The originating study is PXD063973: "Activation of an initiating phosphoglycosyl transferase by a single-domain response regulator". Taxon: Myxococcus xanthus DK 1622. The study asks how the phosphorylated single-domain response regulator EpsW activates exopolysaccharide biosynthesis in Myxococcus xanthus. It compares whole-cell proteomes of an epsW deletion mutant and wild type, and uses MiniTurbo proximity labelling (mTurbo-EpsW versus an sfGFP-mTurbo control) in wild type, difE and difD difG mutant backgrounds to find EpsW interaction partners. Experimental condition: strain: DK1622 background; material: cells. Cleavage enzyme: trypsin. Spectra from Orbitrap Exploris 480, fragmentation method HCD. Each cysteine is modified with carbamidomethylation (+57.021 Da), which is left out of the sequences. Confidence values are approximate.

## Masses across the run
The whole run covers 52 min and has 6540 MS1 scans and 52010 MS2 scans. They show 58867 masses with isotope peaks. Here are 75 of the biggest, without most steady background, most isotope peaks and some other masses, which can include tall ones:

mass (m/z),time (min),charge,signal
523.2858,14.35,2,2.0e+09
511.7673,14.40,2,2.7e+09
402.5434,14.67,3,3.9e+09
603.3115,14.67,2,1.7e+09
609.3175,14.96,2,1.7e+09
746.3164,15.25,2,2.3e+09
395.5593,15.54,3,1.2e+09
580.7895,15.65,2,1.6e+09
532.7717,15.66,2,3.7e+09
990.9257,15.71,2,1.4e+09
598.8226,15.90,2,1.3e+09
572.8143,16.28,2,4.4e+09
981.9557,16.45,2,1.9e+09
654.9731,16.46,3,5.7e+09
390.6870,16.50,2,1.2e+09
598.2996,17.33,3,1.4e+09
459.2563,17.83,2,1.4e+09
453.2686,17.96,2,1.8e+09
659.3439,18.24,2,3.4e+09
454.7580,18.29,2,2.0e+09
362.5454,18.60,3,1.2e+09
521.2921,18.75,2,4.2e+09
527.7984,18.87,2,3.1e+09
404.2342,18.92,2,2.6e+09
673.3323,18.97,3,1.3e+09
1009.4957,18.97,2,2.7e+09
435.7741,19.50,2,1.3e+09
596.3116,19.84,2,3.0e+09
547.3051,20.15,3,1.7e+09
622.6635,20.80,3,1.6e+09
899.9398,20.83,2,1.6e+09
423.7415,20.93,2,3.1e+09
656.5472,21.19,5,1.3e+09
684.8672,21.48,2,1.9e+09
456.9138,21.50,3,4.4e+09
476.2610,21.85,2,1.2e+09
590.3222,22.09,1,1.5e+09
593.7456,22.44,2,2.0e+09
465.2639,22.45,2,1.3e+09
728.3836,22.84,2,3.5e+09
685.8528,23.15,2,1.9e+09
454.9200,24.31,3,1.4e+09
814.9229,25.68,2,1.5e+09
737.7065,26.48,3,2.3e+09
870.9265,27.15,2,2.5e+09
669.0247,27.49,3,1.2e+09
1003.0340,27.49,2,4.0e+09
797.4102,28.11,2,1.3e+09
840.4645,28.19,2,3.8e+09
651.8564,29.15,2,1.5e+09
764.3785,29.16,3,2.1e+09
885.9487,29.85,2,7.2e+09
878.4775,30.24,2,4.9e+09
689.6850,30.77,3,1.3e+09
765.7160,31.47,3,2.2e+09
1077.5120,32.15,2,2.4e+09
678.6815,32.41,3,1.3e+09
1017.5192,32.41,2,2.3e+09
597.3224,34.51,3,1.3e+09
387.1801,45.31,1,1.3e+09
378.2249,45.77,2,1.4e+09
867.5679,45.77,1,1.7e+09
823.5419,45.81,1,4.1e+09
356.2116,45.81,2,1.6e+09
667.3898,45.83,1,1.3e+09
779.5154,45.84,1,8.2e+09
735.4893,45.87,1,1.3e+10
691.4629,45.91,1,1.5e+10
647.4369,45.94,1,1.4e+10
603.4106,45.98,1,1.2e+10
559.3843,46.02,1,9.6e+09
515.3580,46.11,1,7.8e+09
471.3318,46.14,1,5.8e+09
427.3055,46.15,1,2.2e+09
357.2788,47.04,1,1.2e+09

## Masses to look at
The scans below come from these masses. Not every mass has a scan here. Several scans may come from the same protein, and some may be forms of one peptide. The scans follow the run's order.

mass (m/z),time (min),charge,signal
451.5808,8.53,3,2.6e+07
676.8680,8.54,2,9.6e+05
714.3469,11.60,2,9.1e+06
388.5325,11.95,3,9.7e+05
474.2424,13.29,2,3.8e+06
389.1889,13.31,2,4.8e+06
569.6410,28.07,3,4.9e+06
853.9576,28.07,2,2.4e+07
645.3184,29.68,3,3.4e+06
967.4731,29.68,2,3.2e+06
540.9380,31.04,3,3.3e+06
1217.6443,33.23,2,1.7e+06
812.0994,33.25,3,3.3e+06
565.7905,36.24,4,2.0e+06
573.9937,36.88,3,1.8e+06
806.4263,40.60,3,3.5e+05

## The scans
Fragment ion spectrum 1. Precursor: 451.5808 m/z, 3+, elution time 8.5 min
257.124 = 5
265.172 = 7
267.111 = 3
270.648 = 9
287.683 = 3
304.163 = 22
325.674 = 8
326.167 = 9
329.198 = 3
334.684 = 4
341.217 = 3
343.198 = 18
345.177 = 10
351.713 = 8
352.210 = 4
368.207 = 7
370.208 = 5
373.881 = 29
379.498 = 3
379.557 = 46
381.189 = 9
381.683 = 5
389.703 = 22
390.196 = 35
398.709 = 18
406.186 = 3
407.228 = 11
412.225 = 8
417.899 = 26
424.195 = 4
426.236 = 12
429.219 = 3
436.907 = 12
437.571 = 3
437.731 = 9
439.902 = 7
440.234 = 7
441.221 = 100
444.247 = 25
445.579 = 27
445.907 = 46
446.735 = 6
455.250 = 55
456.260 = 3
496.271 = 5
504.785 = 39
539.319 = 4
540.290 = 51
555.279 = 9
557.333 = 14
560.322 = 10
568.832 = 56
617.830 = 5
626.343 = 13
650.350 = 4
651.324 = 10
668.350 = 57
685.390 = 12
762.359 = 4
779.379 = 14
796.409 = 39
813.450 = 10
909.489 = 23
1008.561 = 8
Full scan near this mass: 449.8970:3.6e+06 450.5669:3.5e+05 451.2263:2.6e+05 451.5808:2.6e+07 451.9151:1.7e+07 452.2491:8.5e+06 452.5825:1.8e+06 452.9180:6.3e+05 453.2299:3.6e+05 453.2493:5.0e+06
Fragment assignments:
int. QQ	257.124
int. HE	267.111
y4^2	270.648
y2	304.163
y5-H2O^2	325.674
y5-NH3^2	326.167
int. VIQ	341.217
b6^2	343.198
b3	345.177
int. IQQ	370.208
y9^3	379.557
y6-H2O^2	389.703
y6-NH3^2	390.196
y6^2	398.709
b7^2	407.228
y10^3	417.899
y3-NH3	424.195
b4-H2O	426.236
y3	441.221
b4	444.247
precursor-H2O^3	445.579
precursor-NH3^3	445.907
y7-NH3^2	446.735
y7^2	455.250
y8-NH3^2	496.271
y8^2	504.785
b5-H2O	539.319
y4	540.290
b5	557.333
y9-NH3^2	560.322
y9^2	568.832
y10-NH3^2	617.830
y10^2	626.343
y5-NH3	651.324
y5	668.350
b6	685.390
y6-NH3	779.379
y6	796.409
b7	813.450
y7	909.489
y8	1008.561
Suggested sequence: TDKVIQQVHER (prob. 99%)
Protein: Alkaline phosphatase (MXAN_1389, Q1DCH7)

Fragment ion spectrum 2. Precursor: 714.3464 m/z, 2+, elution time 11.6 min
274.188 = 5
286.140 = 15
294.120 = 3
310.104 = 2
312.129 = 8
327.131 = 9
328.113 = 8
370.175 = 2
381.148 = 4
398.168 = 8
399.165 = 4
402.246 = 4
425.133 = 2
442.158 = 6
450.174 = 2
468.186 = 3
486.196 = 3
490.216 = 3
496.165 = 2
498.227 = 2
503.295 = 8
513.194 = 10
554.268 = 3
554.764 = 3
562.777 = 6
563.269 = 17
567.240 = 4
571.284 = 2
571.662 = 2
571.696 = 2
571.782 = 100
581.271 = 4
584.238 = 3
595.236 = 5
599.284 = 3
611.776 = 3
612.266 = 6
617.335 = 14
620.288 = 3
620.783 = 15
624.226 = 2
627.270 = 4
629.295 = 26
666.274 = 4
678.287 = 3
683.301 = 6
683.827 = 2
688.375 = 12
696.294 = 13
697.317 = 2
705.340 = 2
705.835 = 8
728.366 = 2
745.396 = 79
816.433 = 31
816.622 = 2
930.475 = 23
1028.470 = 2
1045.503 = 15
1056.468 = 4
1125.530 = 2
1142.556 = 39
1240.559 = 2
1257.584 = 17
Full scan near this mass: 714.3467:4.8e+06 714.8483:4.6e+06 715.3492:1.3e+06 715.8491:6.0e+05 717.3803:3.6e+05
Fragment assignments:
y2	274.188
b3	286.140
int. PDN	327.131
int. DPD	328.113
int. PDNA	398.168
y3	402.246
int. DPDN	442.158
y4	503.295
y11-H2O^2	562.777
y11-NH3^2	563.269
y11^2	571.782
b6-NH3	595.236
b6	612.266
y5	617.335
y12-H2O^2	620.288
y12-NH3^2	620.783
y12^2	629.295
b7-NH3	666.274
b7	683.301
y6	688.375
precursor-H2O^2	705.340
precursor-NH3^2	705.835
y7-NH3	728.366
y7	745.396
y8	816.433
y9	930.475
y10-NH3	1028.470
y10	1045.503
y11-NH3	1125.530
y11	1142.556
y12-NH3	1240.559
y12	1257.584
Suggested sequence: AVDPDNAGANTQVR (prob. 99%)
Protein: Alkaline phosphatase (MXAN_1389, Q1DCH7)

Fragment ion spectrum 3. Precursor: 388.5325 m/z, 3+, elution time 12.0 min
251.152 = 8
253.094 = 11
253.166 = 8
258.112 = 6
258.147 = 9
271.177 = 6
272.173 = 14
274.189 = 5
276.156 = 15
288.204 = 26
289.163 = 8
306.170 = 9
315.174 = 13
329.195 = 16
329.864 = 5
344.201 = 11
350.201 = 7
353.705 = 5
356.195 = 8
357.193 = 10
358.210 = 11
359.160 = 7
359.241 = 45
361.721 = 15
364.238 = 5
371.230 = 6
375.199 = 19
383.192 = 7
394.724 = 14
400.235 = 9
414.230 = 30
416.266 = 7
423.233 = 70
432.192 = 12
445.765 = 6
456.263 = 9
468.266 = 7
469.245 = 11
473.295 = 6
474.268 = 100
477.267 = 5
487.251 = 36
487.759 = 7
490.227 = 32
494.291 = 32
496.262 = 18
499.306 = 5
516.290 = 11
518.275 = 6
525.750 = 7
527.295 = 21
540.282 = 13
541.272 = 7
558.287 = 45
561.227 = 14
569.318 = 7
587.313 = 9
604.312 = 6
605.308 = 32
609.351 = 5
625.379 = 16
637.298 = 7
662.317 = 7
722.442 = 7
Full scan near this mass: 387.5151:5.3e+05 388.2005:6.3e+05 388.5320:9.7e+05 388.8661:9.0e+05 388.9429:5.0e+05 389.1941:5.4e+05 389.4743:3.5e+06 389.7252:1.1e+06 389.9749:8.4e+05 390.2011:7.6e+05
Fragment assignments:
b2-NH3	253.166
y3	375.199
y4	490.227
y8^2	525.750
b4	527.295
y5	637.298
Suggested sequence: LREQFDEAR (prob. 90%)
Protein: DUF4139 domain-containing protein (HNV28_14175, A0A7Y4IHL8)
Probable co-eluting peptide: KTQEAMNAIR [z=3] - y2 288.204, b3 358.210, y3 359.241, b4 487.251, b5 558.287

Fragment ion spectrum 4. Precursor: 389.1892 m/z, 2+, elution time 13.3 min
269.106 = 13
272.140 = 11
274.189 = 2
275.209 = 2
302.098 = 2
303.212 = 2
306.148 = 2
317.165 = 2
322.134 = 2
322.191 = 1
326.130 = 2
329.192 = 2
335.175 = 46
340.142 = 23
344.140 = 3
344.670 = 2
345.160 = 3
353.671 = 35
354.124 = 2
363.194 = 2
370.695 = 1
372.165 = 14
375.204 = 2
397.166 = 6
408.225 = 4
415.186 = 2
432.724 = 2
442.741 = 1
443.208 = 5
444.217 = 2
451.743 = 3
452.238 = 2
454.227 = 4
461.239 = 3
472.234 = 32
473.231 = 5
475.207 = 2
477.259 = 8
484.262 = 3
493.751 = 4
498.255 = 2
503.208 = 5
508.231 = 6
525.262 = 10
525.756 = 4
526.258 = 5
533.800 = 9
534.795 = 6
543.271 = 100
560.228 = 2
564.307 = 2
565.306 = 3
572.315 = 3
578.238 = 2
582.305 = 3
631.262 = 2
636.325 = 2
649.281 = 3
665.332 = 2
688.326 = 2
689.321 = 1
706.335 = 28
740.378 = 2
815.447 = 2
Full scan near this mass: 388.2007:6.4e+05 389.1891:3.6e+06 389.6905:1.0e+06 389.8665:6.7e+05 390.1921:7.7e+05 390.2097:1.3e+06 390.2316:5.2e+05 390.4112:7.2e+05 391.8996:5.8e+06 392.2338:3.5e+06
Fragment assignments:
int. HM	269.106
y5^2	272.140
b3	306.148
y3-H2O	317.165
int. HMG	326.130
y3	335.175
int. AHM	340.142
y6-NH3^2	345.160
y6^2	353.671
int. YAH	372.165
int. AHMG	397.166
b4	443.208
y4-H2O	454.227
y4	472.234
int. YAHM	503.208
y5	543.271
b6	631.262
y6	706.335
Suggested sequence: AYAHMGK (prob. 98%)
Protein: Alkaline phosphatase (MXAN_1389, Q1DCH7)

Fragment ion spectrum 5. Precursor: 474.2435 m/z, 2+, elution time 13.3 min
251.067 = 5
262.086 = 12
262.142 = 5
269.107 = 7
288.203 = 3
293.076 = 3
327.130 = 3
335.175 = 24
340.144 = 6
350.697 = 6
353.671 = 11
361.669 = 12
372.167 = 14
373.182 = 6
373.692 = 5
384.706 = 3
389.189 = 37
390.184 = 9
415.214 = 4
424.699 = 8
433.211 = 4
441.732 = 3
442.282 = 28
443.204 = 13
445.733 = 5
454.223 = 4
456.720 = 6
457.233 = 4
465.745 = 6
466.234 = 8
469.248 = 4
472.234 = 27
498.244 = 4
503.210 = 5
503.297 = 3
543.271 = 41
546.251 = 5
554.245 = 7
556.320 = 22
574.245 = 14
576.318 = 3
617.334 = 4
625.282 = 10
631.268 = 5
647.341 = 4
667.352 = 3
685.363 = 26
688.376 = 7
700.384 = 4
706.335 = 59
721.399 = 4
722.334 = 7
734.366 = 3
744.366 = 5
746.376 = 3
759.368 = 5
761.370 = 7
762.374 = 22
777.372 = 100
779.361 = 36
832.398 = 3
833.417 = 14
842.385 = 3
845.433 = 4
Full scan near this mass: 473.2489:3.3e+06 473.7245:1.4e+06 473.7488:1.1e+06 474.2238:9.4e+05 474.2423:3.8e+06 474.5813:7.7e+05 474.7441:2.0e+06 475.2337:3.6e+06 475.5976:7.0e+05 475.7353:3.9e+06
Relative to scan 4, the neutral mass is about 170.11 Da heavier. The two peak together, so the shorter may have broken off the longer in the ion source. Recurring here: that scan's y3, y4, y5, y6 and y6^2.
Fragment assignments:
int. HM	269.107
y3	335.175
int. AHM	340.144
y6^2	353.671
int. YAH	372.167
y7^2	389.189
int. AYAH	443.204
y8^2	445.733
y4-H2O	454.223
y4	472.234
int. YAHM	503.210
y5	543.271
y6	706.335
y7	777.372
Suggested sequence: GLAYAHMGK (prob. 99%)
Protein: Alkaline phosphatase (MXAN_1389, Q1DCH7)

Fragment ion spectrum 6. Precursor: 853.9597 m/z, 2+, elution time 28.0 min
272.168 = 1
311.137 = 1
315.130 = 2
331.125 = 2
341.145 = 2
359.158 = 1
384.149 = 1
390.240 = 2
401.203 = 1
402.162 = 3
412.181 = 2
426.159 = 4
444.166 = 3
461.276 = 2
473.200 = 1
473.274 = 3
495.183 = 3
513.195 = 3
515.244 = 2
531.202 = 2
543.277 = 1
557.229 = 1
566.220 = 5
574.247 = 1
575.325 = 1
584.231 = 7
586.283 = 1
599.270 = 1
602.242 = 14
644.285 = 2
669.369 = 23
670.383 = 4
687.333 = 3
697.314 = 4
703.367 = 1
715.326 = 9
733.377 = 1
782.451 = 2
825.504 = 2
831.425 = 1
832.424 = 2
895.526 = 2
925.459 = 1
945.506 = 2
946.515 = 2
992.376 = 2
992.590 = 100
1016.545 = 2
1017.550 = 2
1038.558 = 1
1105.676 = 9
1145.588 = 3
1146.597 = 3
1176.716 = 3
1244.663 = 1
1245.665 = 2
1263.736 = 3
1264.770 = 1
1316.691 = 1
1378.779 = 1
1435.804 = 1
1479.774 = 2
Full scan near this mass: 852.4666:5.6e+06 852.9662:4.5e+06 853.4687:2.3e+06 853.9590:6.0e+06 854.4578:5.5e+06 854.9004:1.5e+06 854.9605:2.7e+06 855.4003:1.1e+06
Fragment assignments:
y2	272.168
b4-H2O	311.137
int. AAGD	315.130
int. AGDS	331.125
b5-H2O	426.159
b5	444.166
b6-H2O	513.195
b6	531.202
a7	574.247
b7-H2O	584.231
b7	602.242
y7	669.369
a8	687.333
b8-H2O	697.314
b8	715.326
y8	782.451
y9	895.526
b10	925.459
y10	992.590
b11	1038.558
y11	1105.676
y12	1176.716
y13	1263.736
y14	1378.779
y15	1435.804
Suggested sequence: EAAGDSAIPLIPATGAPR (prob. 99%)
Protein: Alkaline phosphatase (MXAN_1389, Q1DCH7)
Probable co-eluting peptide: IIYAVEALQETPAASK [z=2] - b3 390.240, b4 461.276, y5 473.274, y7 703.367, y8 831.425

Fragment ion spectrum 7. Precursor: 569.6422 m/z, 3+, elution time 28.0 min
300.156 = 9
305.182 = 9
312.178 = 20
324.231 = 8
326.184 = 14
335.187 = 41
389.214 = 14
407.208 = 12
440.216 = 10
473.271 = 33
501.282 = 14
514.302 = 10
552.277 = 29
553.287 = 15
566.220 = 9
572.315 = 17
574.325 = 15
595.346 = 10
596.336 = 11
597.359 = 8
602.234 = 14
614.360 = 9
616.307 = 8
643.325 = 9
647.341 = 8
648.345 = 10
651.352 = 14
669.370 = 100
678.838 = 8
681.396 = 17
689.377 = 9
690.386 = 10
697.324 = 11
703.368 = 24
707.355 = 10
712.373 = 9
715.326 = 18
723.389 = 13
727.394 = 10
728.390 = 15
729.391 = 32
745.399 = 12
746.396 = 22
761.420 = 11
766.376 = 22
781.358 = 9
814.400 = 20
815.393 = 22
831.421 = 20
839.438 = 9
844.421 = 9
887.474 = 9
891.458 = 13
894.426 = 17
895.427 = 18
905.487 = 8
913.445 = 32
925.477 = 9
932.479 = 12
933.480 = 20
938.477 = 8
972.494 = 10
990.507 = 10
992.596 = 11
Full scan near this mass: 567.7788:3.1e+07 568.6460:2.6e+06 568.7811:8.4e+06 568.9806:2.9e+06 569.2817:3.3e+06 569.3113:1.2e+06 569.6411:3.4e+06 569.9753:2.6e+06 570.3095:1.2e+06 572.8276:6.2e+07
Same neutral mass as scan 6, at another charge and at about the same time. The peaks in common include scan 6's b7, b8, b10, y7 and y10.
Fragment assignments:
int. IPL	324.231
y3-NH3	326.184
y7^2	335.187
y5	501.282
y6	572.315
b7	602.234
y7-H2O	651.352
y7	669.370
b8-H2O	697.324
b8	715.326
y16-NH3^2	745.399
b10	925.477
y10	992.596
Suggested sequence: EAAGDSAIPLIPATGAPR (prob. 90%)
Protein: Alkaline phosphatase (MXAN_1389, Q1DCH7)
Probable co-eluting peptide: IIYAVEALQETPAASK [z=3] - y3 305.182, y5 473.271, y7 703.368, y8 831.421

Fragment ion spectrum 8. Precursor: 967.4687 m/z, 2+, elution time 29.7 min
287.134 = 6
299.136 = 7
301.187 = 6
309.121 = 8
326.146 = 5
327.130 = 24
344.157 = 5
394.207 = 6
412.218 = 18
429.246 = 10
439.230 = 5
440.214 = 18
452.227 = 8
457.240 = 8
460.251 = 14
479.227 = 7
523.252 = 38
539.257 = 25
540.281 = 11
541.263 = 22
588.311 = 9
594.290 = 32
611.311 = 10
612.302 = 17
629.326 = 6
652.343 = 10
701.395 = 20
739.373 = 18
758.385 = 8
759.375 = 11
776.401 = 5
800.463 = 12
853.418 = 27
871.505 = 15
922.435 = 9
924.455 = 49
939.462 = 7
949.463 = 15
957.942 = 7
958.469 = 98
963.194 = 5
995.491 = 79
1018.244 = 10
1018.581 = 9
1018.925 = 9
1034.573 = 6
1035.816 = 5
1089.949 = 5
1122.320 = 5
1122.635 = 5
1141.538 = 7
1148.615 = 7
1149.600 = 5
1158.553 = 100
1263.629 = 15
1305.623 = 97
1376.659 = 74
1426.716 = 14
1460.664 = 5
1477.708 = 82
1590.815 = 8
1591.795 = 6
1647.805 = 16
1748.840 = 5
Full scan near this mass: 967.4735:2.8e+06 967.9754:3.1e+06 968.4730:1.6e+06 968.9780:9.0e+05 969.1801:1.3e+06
Fragment assignments:
b3	287.134
b4-H2O	326.146
b4-NH3	327.130
b4	344.157
a5	429.246
b5-H2O	439.230
b5-NH3	440.214
y3	452.227
b5	457.240
y4	539.257
b6-H2O	540.281
b6-NH3	541.263
b7-H2O	611.311
b7-NH3	612.302
b7	629.326
y5	652.343
y6	739.373
b8-H2O	758.385
b8-NH3	759.375
b8	776.401
y7	853.418
b9-NH3	922.435
y8	924.455
b9	939.462
precursor-H2O^2	958.469
y9	995.491
y10-NH3	1141.538
y10	1158.553
y11	1305.623
y12	1376.659
y13	1477.708
y15	1647.805
Suggested sequence: QGTGLTAFYAANSLSNYR (prob. 90%)
Protein: Alkaline phosphatase (MXAN_1389, Q1DCH7)

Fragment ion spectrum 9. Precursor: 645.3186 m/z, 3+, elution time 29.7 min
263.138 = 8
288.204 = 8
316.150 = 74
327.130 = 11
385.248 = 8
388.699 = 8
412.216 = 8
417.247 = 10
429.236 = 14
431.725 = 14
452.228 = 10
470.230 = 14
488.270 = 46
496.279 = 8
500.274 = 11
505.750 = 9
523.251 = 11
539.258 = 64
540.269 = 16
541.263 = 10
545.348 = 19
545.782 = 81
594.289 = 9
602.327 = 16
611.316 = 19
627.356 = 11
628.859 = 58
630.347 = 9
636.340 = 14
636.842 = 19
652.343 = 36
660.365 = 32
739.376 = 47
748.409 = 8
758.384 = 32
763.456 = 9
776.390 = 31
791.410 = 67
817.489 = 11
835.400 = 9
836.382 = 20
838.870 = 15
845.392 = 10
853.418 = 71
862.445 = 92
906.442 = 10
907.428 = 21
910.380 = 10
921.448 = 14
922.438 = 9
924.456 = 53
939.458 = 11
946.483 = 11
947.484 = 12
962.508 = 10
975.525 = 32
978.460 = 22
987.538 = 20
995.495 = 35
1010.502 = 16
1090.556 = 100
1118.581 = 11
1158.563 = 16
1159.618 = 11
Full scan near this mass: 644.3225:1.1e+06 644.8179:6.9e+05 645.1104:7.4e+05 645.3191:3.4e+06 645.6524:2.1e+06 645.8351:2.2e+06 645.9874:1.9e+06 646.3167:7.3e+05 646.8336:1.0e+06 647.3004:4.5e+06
Same neutral mass as scan 8, at another charge and at about the same time. The peaks in common include scan 8's y3, y4, y5, y6, y7, y8, y9 and y10.
Fragment assignments:
b4-NH3	327.130
y3	452.228
y4	539.258
b6-NH3	541.263
b7-H2O	611.316
y5	652.343
y6	739.376
b8-H2O	758.384
b8	776.390
y7-H2O	835.400
y7	853.418
y8-H2O	906.442
y8-NH3	907.428
b9-H2O	921.448
b9-NH3	922.438
y8	924.456
b9	939.458
y9-NH3	978.460
y9	995.495
b10	1010.502
y10	1158.563
Suggested sequence: QGTGLTAFYAANSLSNYR (prob. 90%)
Protein: Alkaline phosphatase (MXAN_1389, Q1DCH7)

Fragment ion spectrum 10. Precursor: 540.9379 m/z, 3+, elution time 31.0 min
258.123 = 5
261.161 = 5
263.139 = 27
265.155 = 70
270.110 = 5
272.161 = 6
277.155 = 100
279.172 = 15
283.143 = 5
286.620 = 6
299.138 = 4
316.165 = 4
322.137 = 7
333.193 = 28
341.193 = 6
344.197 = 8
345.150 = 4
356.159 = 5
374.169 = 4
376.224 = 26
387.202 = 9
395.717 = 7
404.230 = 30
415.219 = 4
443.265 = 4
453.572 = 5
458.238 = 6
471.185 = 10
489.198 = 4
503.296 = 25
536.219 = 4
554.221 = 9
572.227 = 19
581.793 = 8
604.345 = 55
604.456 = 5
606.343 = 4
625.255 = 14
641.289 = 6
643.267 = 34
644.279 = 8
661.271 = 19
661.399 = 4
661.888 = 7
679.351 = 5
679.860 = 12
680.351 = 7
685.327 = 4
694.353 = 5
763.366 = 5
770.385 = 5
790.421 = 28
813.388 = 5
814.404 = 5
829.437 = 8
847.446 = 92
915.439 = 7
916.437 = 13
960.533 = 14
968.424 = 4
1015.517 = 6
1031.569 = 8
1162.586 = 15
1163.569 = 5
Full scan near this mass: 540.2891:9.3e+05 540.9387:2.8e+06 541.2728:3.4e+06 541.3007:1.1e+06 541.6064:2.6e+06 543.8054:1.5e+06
Fragment assignments: no ion series assigned
Suggested sequence: unidentified

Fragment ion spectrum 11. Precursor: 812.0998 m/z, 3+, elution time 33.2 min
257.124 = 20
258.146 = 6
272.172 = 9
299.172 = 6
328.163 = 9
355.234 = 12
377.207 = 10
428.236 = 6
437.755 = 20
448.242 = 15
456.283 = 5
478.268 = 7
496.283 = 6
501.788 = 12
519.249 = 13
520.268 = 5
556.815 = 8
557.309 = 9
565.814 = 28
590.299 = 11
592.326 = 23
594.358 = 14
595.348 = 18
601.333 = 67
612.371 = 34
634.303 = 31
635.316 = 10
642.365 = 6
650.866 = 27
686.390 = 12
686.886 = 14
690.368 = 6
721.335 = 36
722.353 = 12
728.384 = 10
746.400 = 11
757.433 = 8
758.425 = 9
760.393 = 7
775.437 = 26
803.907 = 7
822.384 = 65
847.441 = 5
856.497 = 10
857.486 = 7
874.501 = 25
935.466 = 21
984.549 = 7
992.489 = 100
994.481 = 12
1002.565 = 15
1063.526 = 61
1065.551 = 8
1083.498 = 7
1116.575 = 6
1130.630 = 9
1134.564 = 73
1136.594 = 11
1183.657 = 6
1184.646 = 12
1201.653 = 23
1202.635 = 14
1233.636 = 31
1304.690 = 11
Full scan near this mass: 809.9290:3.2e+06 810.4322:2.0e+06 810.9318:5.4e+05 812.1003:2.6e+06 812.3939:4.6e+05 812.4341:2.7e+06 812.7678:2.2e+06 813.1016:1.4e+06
Fragment assignments:
int. QQ	257.124
y2-H2O	258.146
int. QAV	299.172
int. QQA	328.163
b3	355.234
y3	377.207
y4	448.242
b4	456.283
b5-NH3	496.283
b6-H2O	594.358
b6-NH3	595.348
b6	612.371
y6	634.303
y7	721.335
b7-H2O	757.433
b7	775.437
y8	822.384
b8-H2O	856.497
b8-NH3	857.486
b8	874.501
y9	935.466
b9-H2O	984.549
y10	992.489
b9	1002.565
y11	1063.526
b10	1130.630
y12	1134.564
b11-H2O	1183.657
b11-NH3	1184.646
b11	1201.653
y13	1233.636
y14	1304.690
Suggested sequence: QILTGVYVQQAVAAGLTSGEATEK (prob. 99%)
Protein: Alkaline phosphatase (MXAN_1389, Q1DCH7)

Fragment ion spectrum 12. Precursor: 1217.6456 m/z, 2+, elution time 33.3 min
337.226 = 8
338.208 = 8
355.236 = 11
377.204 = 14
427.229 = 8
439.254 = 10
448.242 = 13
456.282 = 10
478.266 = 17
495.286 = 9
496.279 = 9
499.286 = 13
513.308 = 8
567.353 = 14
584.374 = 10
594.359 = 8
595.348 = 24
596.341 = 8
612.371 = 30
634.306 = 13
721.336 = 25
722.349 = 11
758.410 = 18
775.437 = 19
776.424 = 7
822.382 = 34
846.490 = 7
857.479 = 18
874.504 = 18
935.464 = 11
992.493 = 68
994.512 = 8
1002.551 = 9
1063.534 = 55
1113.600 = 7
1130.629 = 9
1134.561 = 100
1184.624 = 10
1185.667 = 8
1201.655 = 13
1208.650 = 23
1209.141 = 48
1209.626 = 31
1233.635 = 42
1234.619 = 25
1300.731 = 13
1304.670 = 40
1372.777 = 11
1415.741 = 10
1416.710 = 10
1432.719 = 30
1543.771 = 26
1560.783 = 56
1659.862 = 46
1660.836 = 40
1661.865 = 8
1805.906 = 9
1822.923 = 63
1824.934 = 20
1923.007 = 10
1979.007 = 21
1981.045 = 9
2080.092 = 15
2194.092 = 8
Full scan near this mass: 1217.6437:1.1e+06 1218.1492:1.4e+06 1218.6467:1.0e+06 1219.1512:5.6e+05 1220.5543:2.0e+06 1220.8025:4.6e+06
Same neutral mass as scan 11, in a different charge state and at about the same time. Shared peaks include that scan's y7, y8, y9, y10, y11, y12, y13 and y14.
Fragment assignments:
b3-H2O	337.226
b3-NH3	338.208
b3	355.236
y3	377.204
int. VQQA	427.229
b4-NH3	439.254
y4	448.242
b4	456.282
b5-H2O	495.286
b5-NH3	496.279
b5	513.308
a6	584.374
b6-H2O	594.359
b6-NH3	595.348
b6	612.371
y6	634.306
y7	721.336
b7-NH3	758.410
b7	775.437
y8	822.382
b8-NH3	857.479
b8	874.504
y9	935.464
y10	992.493
b9	1002.551
y11	1063.534
b10-NH3	1113.600
b10	1130.629
y12	1134.561
b11-NH3	1184.624
b11	1201.655
precursor-H2O^2	1208.650
precursor-NH3^2	1209.141
y13	1233.635
b12	1300.731
y14	1304.670
y15	1432.719
y16-NH3	1543.771
y16	1560.783
y17	1659.862
y18-NH3	1805.906
y18	1822.923
y20	1979.007
y21	2080.092
Suggested sequence: QILTGVYVQQAVAAGLTSGEATEK (prob. 99%)
Protein: Alkaline phosphatase (MXAN_1389, Q1DCH7)

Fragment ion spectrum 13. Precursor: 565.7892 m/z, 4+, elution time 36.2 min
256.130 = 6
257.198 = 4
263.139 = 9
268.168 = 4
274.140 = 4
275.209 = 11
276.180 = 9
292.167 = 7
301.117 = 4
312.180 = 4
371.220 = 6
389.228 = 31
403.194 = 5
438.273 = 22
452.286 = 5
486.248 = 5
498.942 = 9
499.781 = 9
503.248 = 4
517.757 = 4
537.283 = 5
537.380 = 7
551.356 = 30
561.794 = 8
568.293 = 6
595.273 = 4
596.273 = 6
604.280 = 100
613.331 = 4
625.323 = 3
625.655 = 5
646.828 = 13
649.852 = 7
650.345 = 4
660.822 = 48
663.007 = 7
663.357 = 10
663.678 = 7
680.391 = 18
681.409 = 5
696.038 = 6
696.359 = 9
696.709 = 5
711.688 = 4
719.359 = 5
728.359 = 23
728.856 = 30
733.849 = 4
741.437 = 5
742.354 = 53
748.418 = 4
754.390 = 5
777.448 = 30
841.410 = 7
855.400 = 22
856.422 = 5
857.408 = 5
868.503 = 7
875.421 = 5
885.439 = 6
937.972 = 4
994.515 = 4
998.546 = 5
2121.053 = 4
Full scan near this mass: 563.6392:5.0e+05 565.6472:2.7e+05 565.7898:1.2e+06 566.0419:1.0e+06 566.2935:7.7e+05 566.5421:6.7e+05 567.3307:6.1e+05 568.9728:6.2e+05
Fragment assignments: no ion series assigned
Suggested sequence: unassigned

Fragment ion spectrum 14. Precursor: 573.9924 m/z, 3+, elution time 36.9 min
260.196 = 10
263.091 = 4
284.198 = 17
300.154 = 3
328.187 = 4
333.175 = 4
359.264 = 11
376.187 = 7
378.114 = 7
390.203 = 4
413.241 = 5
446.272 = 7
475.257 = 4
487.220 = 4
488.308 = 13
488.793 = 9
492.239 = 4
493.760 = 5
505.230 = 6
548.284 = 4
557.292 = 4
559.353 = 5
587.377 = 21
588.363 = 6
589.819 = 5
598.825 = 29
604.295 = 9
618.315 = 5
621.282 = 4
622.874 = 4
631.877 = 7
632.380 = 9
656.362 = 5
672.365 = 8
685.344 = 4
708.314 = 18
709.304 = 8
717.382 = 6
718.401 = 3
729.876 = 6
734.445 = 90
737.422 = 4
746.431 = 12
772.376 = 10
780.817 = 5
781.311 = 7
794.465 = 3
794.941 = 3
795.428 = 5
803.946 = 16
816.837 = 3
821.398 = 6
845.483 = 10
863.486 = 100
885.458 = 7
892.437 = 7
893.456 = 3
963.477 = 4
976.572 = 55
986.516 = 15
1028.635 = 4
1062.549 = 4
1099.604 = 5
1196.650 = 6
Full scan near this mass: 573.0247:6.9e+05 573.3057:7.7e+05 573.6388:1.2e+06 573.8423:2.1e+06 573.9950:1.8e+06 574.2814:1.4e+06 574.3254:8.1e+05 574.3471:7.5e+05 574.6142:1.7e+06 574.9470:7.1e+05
Fragment assignments:
y3	333.175
y5	559.353
y12-H2O^2	622.874
y12^2	631.877
y12^2 isotope	632.380
y15-H2O^2	737.422
y15^2	746.431
y16-H2O^2	794.941
y16-NH3^2	795.428
y16^2	803.946
y10	1028.635
Suggested sequence: LDGTAPHTLLAALLGEK (prob. 90%)
Protein: DNA helicase (MXAN_0520, Q1DEY4)
Probable co-eluting peptide: SAAVDLVVAAISEESTR [z=3] - y4 492.239, b6 557.292, y5 621.282, b7 656.362, y6 708.314, y7 821.398, y8 892.437, y9 963.477, y10 1062.549

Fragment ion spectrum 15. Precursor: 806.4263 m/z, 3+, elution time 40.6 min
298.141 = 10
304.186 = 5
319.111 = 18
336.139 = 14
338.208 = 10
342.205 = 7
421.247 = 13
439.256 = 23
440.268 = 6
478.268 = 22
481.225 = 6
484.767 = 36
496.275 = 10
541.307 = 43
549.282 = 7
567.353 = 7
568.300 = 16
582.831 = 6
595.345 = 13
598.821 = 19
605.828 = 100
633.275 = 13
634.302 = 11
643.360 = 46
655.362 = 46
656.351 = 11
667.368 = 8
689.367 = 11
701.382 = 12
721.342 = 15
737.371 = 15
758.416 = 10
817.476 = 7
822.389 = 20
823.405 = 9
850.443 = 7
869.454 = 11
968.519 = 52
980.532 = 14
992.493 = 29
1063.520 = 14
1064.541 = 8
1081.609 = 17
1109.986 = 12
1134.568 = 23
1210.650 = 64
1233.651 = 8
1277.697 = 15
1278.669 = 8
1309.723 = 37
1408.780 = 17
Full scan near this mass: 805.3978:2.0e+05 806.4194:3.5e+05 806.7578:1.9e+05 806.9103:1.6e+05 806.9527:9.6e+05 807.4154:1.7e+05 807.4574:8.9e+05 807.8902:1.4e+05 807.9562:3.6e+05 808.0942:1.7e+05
Relative to scan 12, the neutral mass is about 17.02 Da lighter. Recurring here: scan 12's y6, y7, y8, y10, y11, y12 and y13. Moved by the same mass: that scan's b3 to 338.208, b4 to 439.256, b5 to 496.275, b6 to 595.345, b7 to 758.416.
Fragment assignments:
b3	338.208
b4-H2O	421.247
b4	439.256
b5-H2O	478.268
b5	496.275
a6	567.353
b6	595.345
y6	634.302
y7	721.342
b7	758.416
y8	822.389
b9-NH3	968.519
y10	992.493
y11	1063.520
y12	1134.568
y13	1233.651
Suggested sequence: [Gln->pyro-Glu]-QILTGVYVQQAVAAGLTSGEATEK (prob. 99%)
Protein: Alkaline phosphatase (MXAN_1389, Q1DCH7)
Probable co-eluting peptide: LREMIPEVLEVVSV [z=2] - y3 304.186, b5 643.360, b7 869.454, b9 1081.609, b10 1210.650, b11 1309.723

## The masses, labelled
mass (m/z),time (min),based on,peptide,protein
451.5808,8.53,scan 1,TDKVIQQVHER,Alkaline phosphatase (Q1DCH7)
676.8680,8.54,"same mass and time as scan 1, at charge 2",TDKVIQQVHER,Alkaline phosphatase (Q1DCH7)
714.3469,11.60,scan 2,AVDPDNAGANTQVR,Alkaline phosphatase (Q1DCH7)
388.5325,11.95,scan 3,LREQFDEAR,DUF4139 domain-containing protein (A0A7Y4IHL8)
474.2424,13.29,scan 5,GLAYAHMGK,Alkaline phosphatase (Q1DCH7)
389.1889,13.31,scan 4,AYAHMGK,Alkaline phosphatase (Q1DCH7)
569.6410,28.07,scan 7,EAAGDSAIPLIPATGAPR,Alkaline phosphatase (Q1DCH7)
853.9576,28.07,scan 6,EAAGDSAIPLIPATGAPR,Alkaline phosphatase (Q1DCH7)
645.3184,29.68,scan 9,QGTGLTAFYAANSLSNYR,Alkaline phosphatase (Q1DCH7)
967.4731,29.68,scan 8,QGTGLTAFYAANSLSNYR,Alkaline phosphatase (Q1DCH7)
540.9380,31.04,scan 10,unlabelled,-
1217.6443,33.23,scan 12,QILTGVYVQQAVAAGLTSGEATEK,Alkaline phosphatase (Q1DCH7)
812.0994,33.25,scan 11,QILTGVYVQQAVAAGLTSGEATEK,Alkaline phosphatase (Q1DCH7)
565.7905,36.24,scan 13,unlabelled,-
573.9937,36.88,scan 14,LDGTAPHTLLAALLGEK,DNA helicase (Q1DEY4)
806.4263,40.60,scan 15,[Gln->pyro-Glu]-QILTGVYVQQAVAAGLTSGEATEK,Alkaline phosphatase (Q1DCH7)

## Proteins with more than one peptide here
- Scans 1, 2, 4, 5, 6, 7, 8, 9, 11, 12 and 15: 7 peptides of Alkaline phosphatase (MXAN_1389, Q1DCH7). These scans cover residues 84-97, 236-253, 261-271, 419-442 and 468-494 of its 741 residues.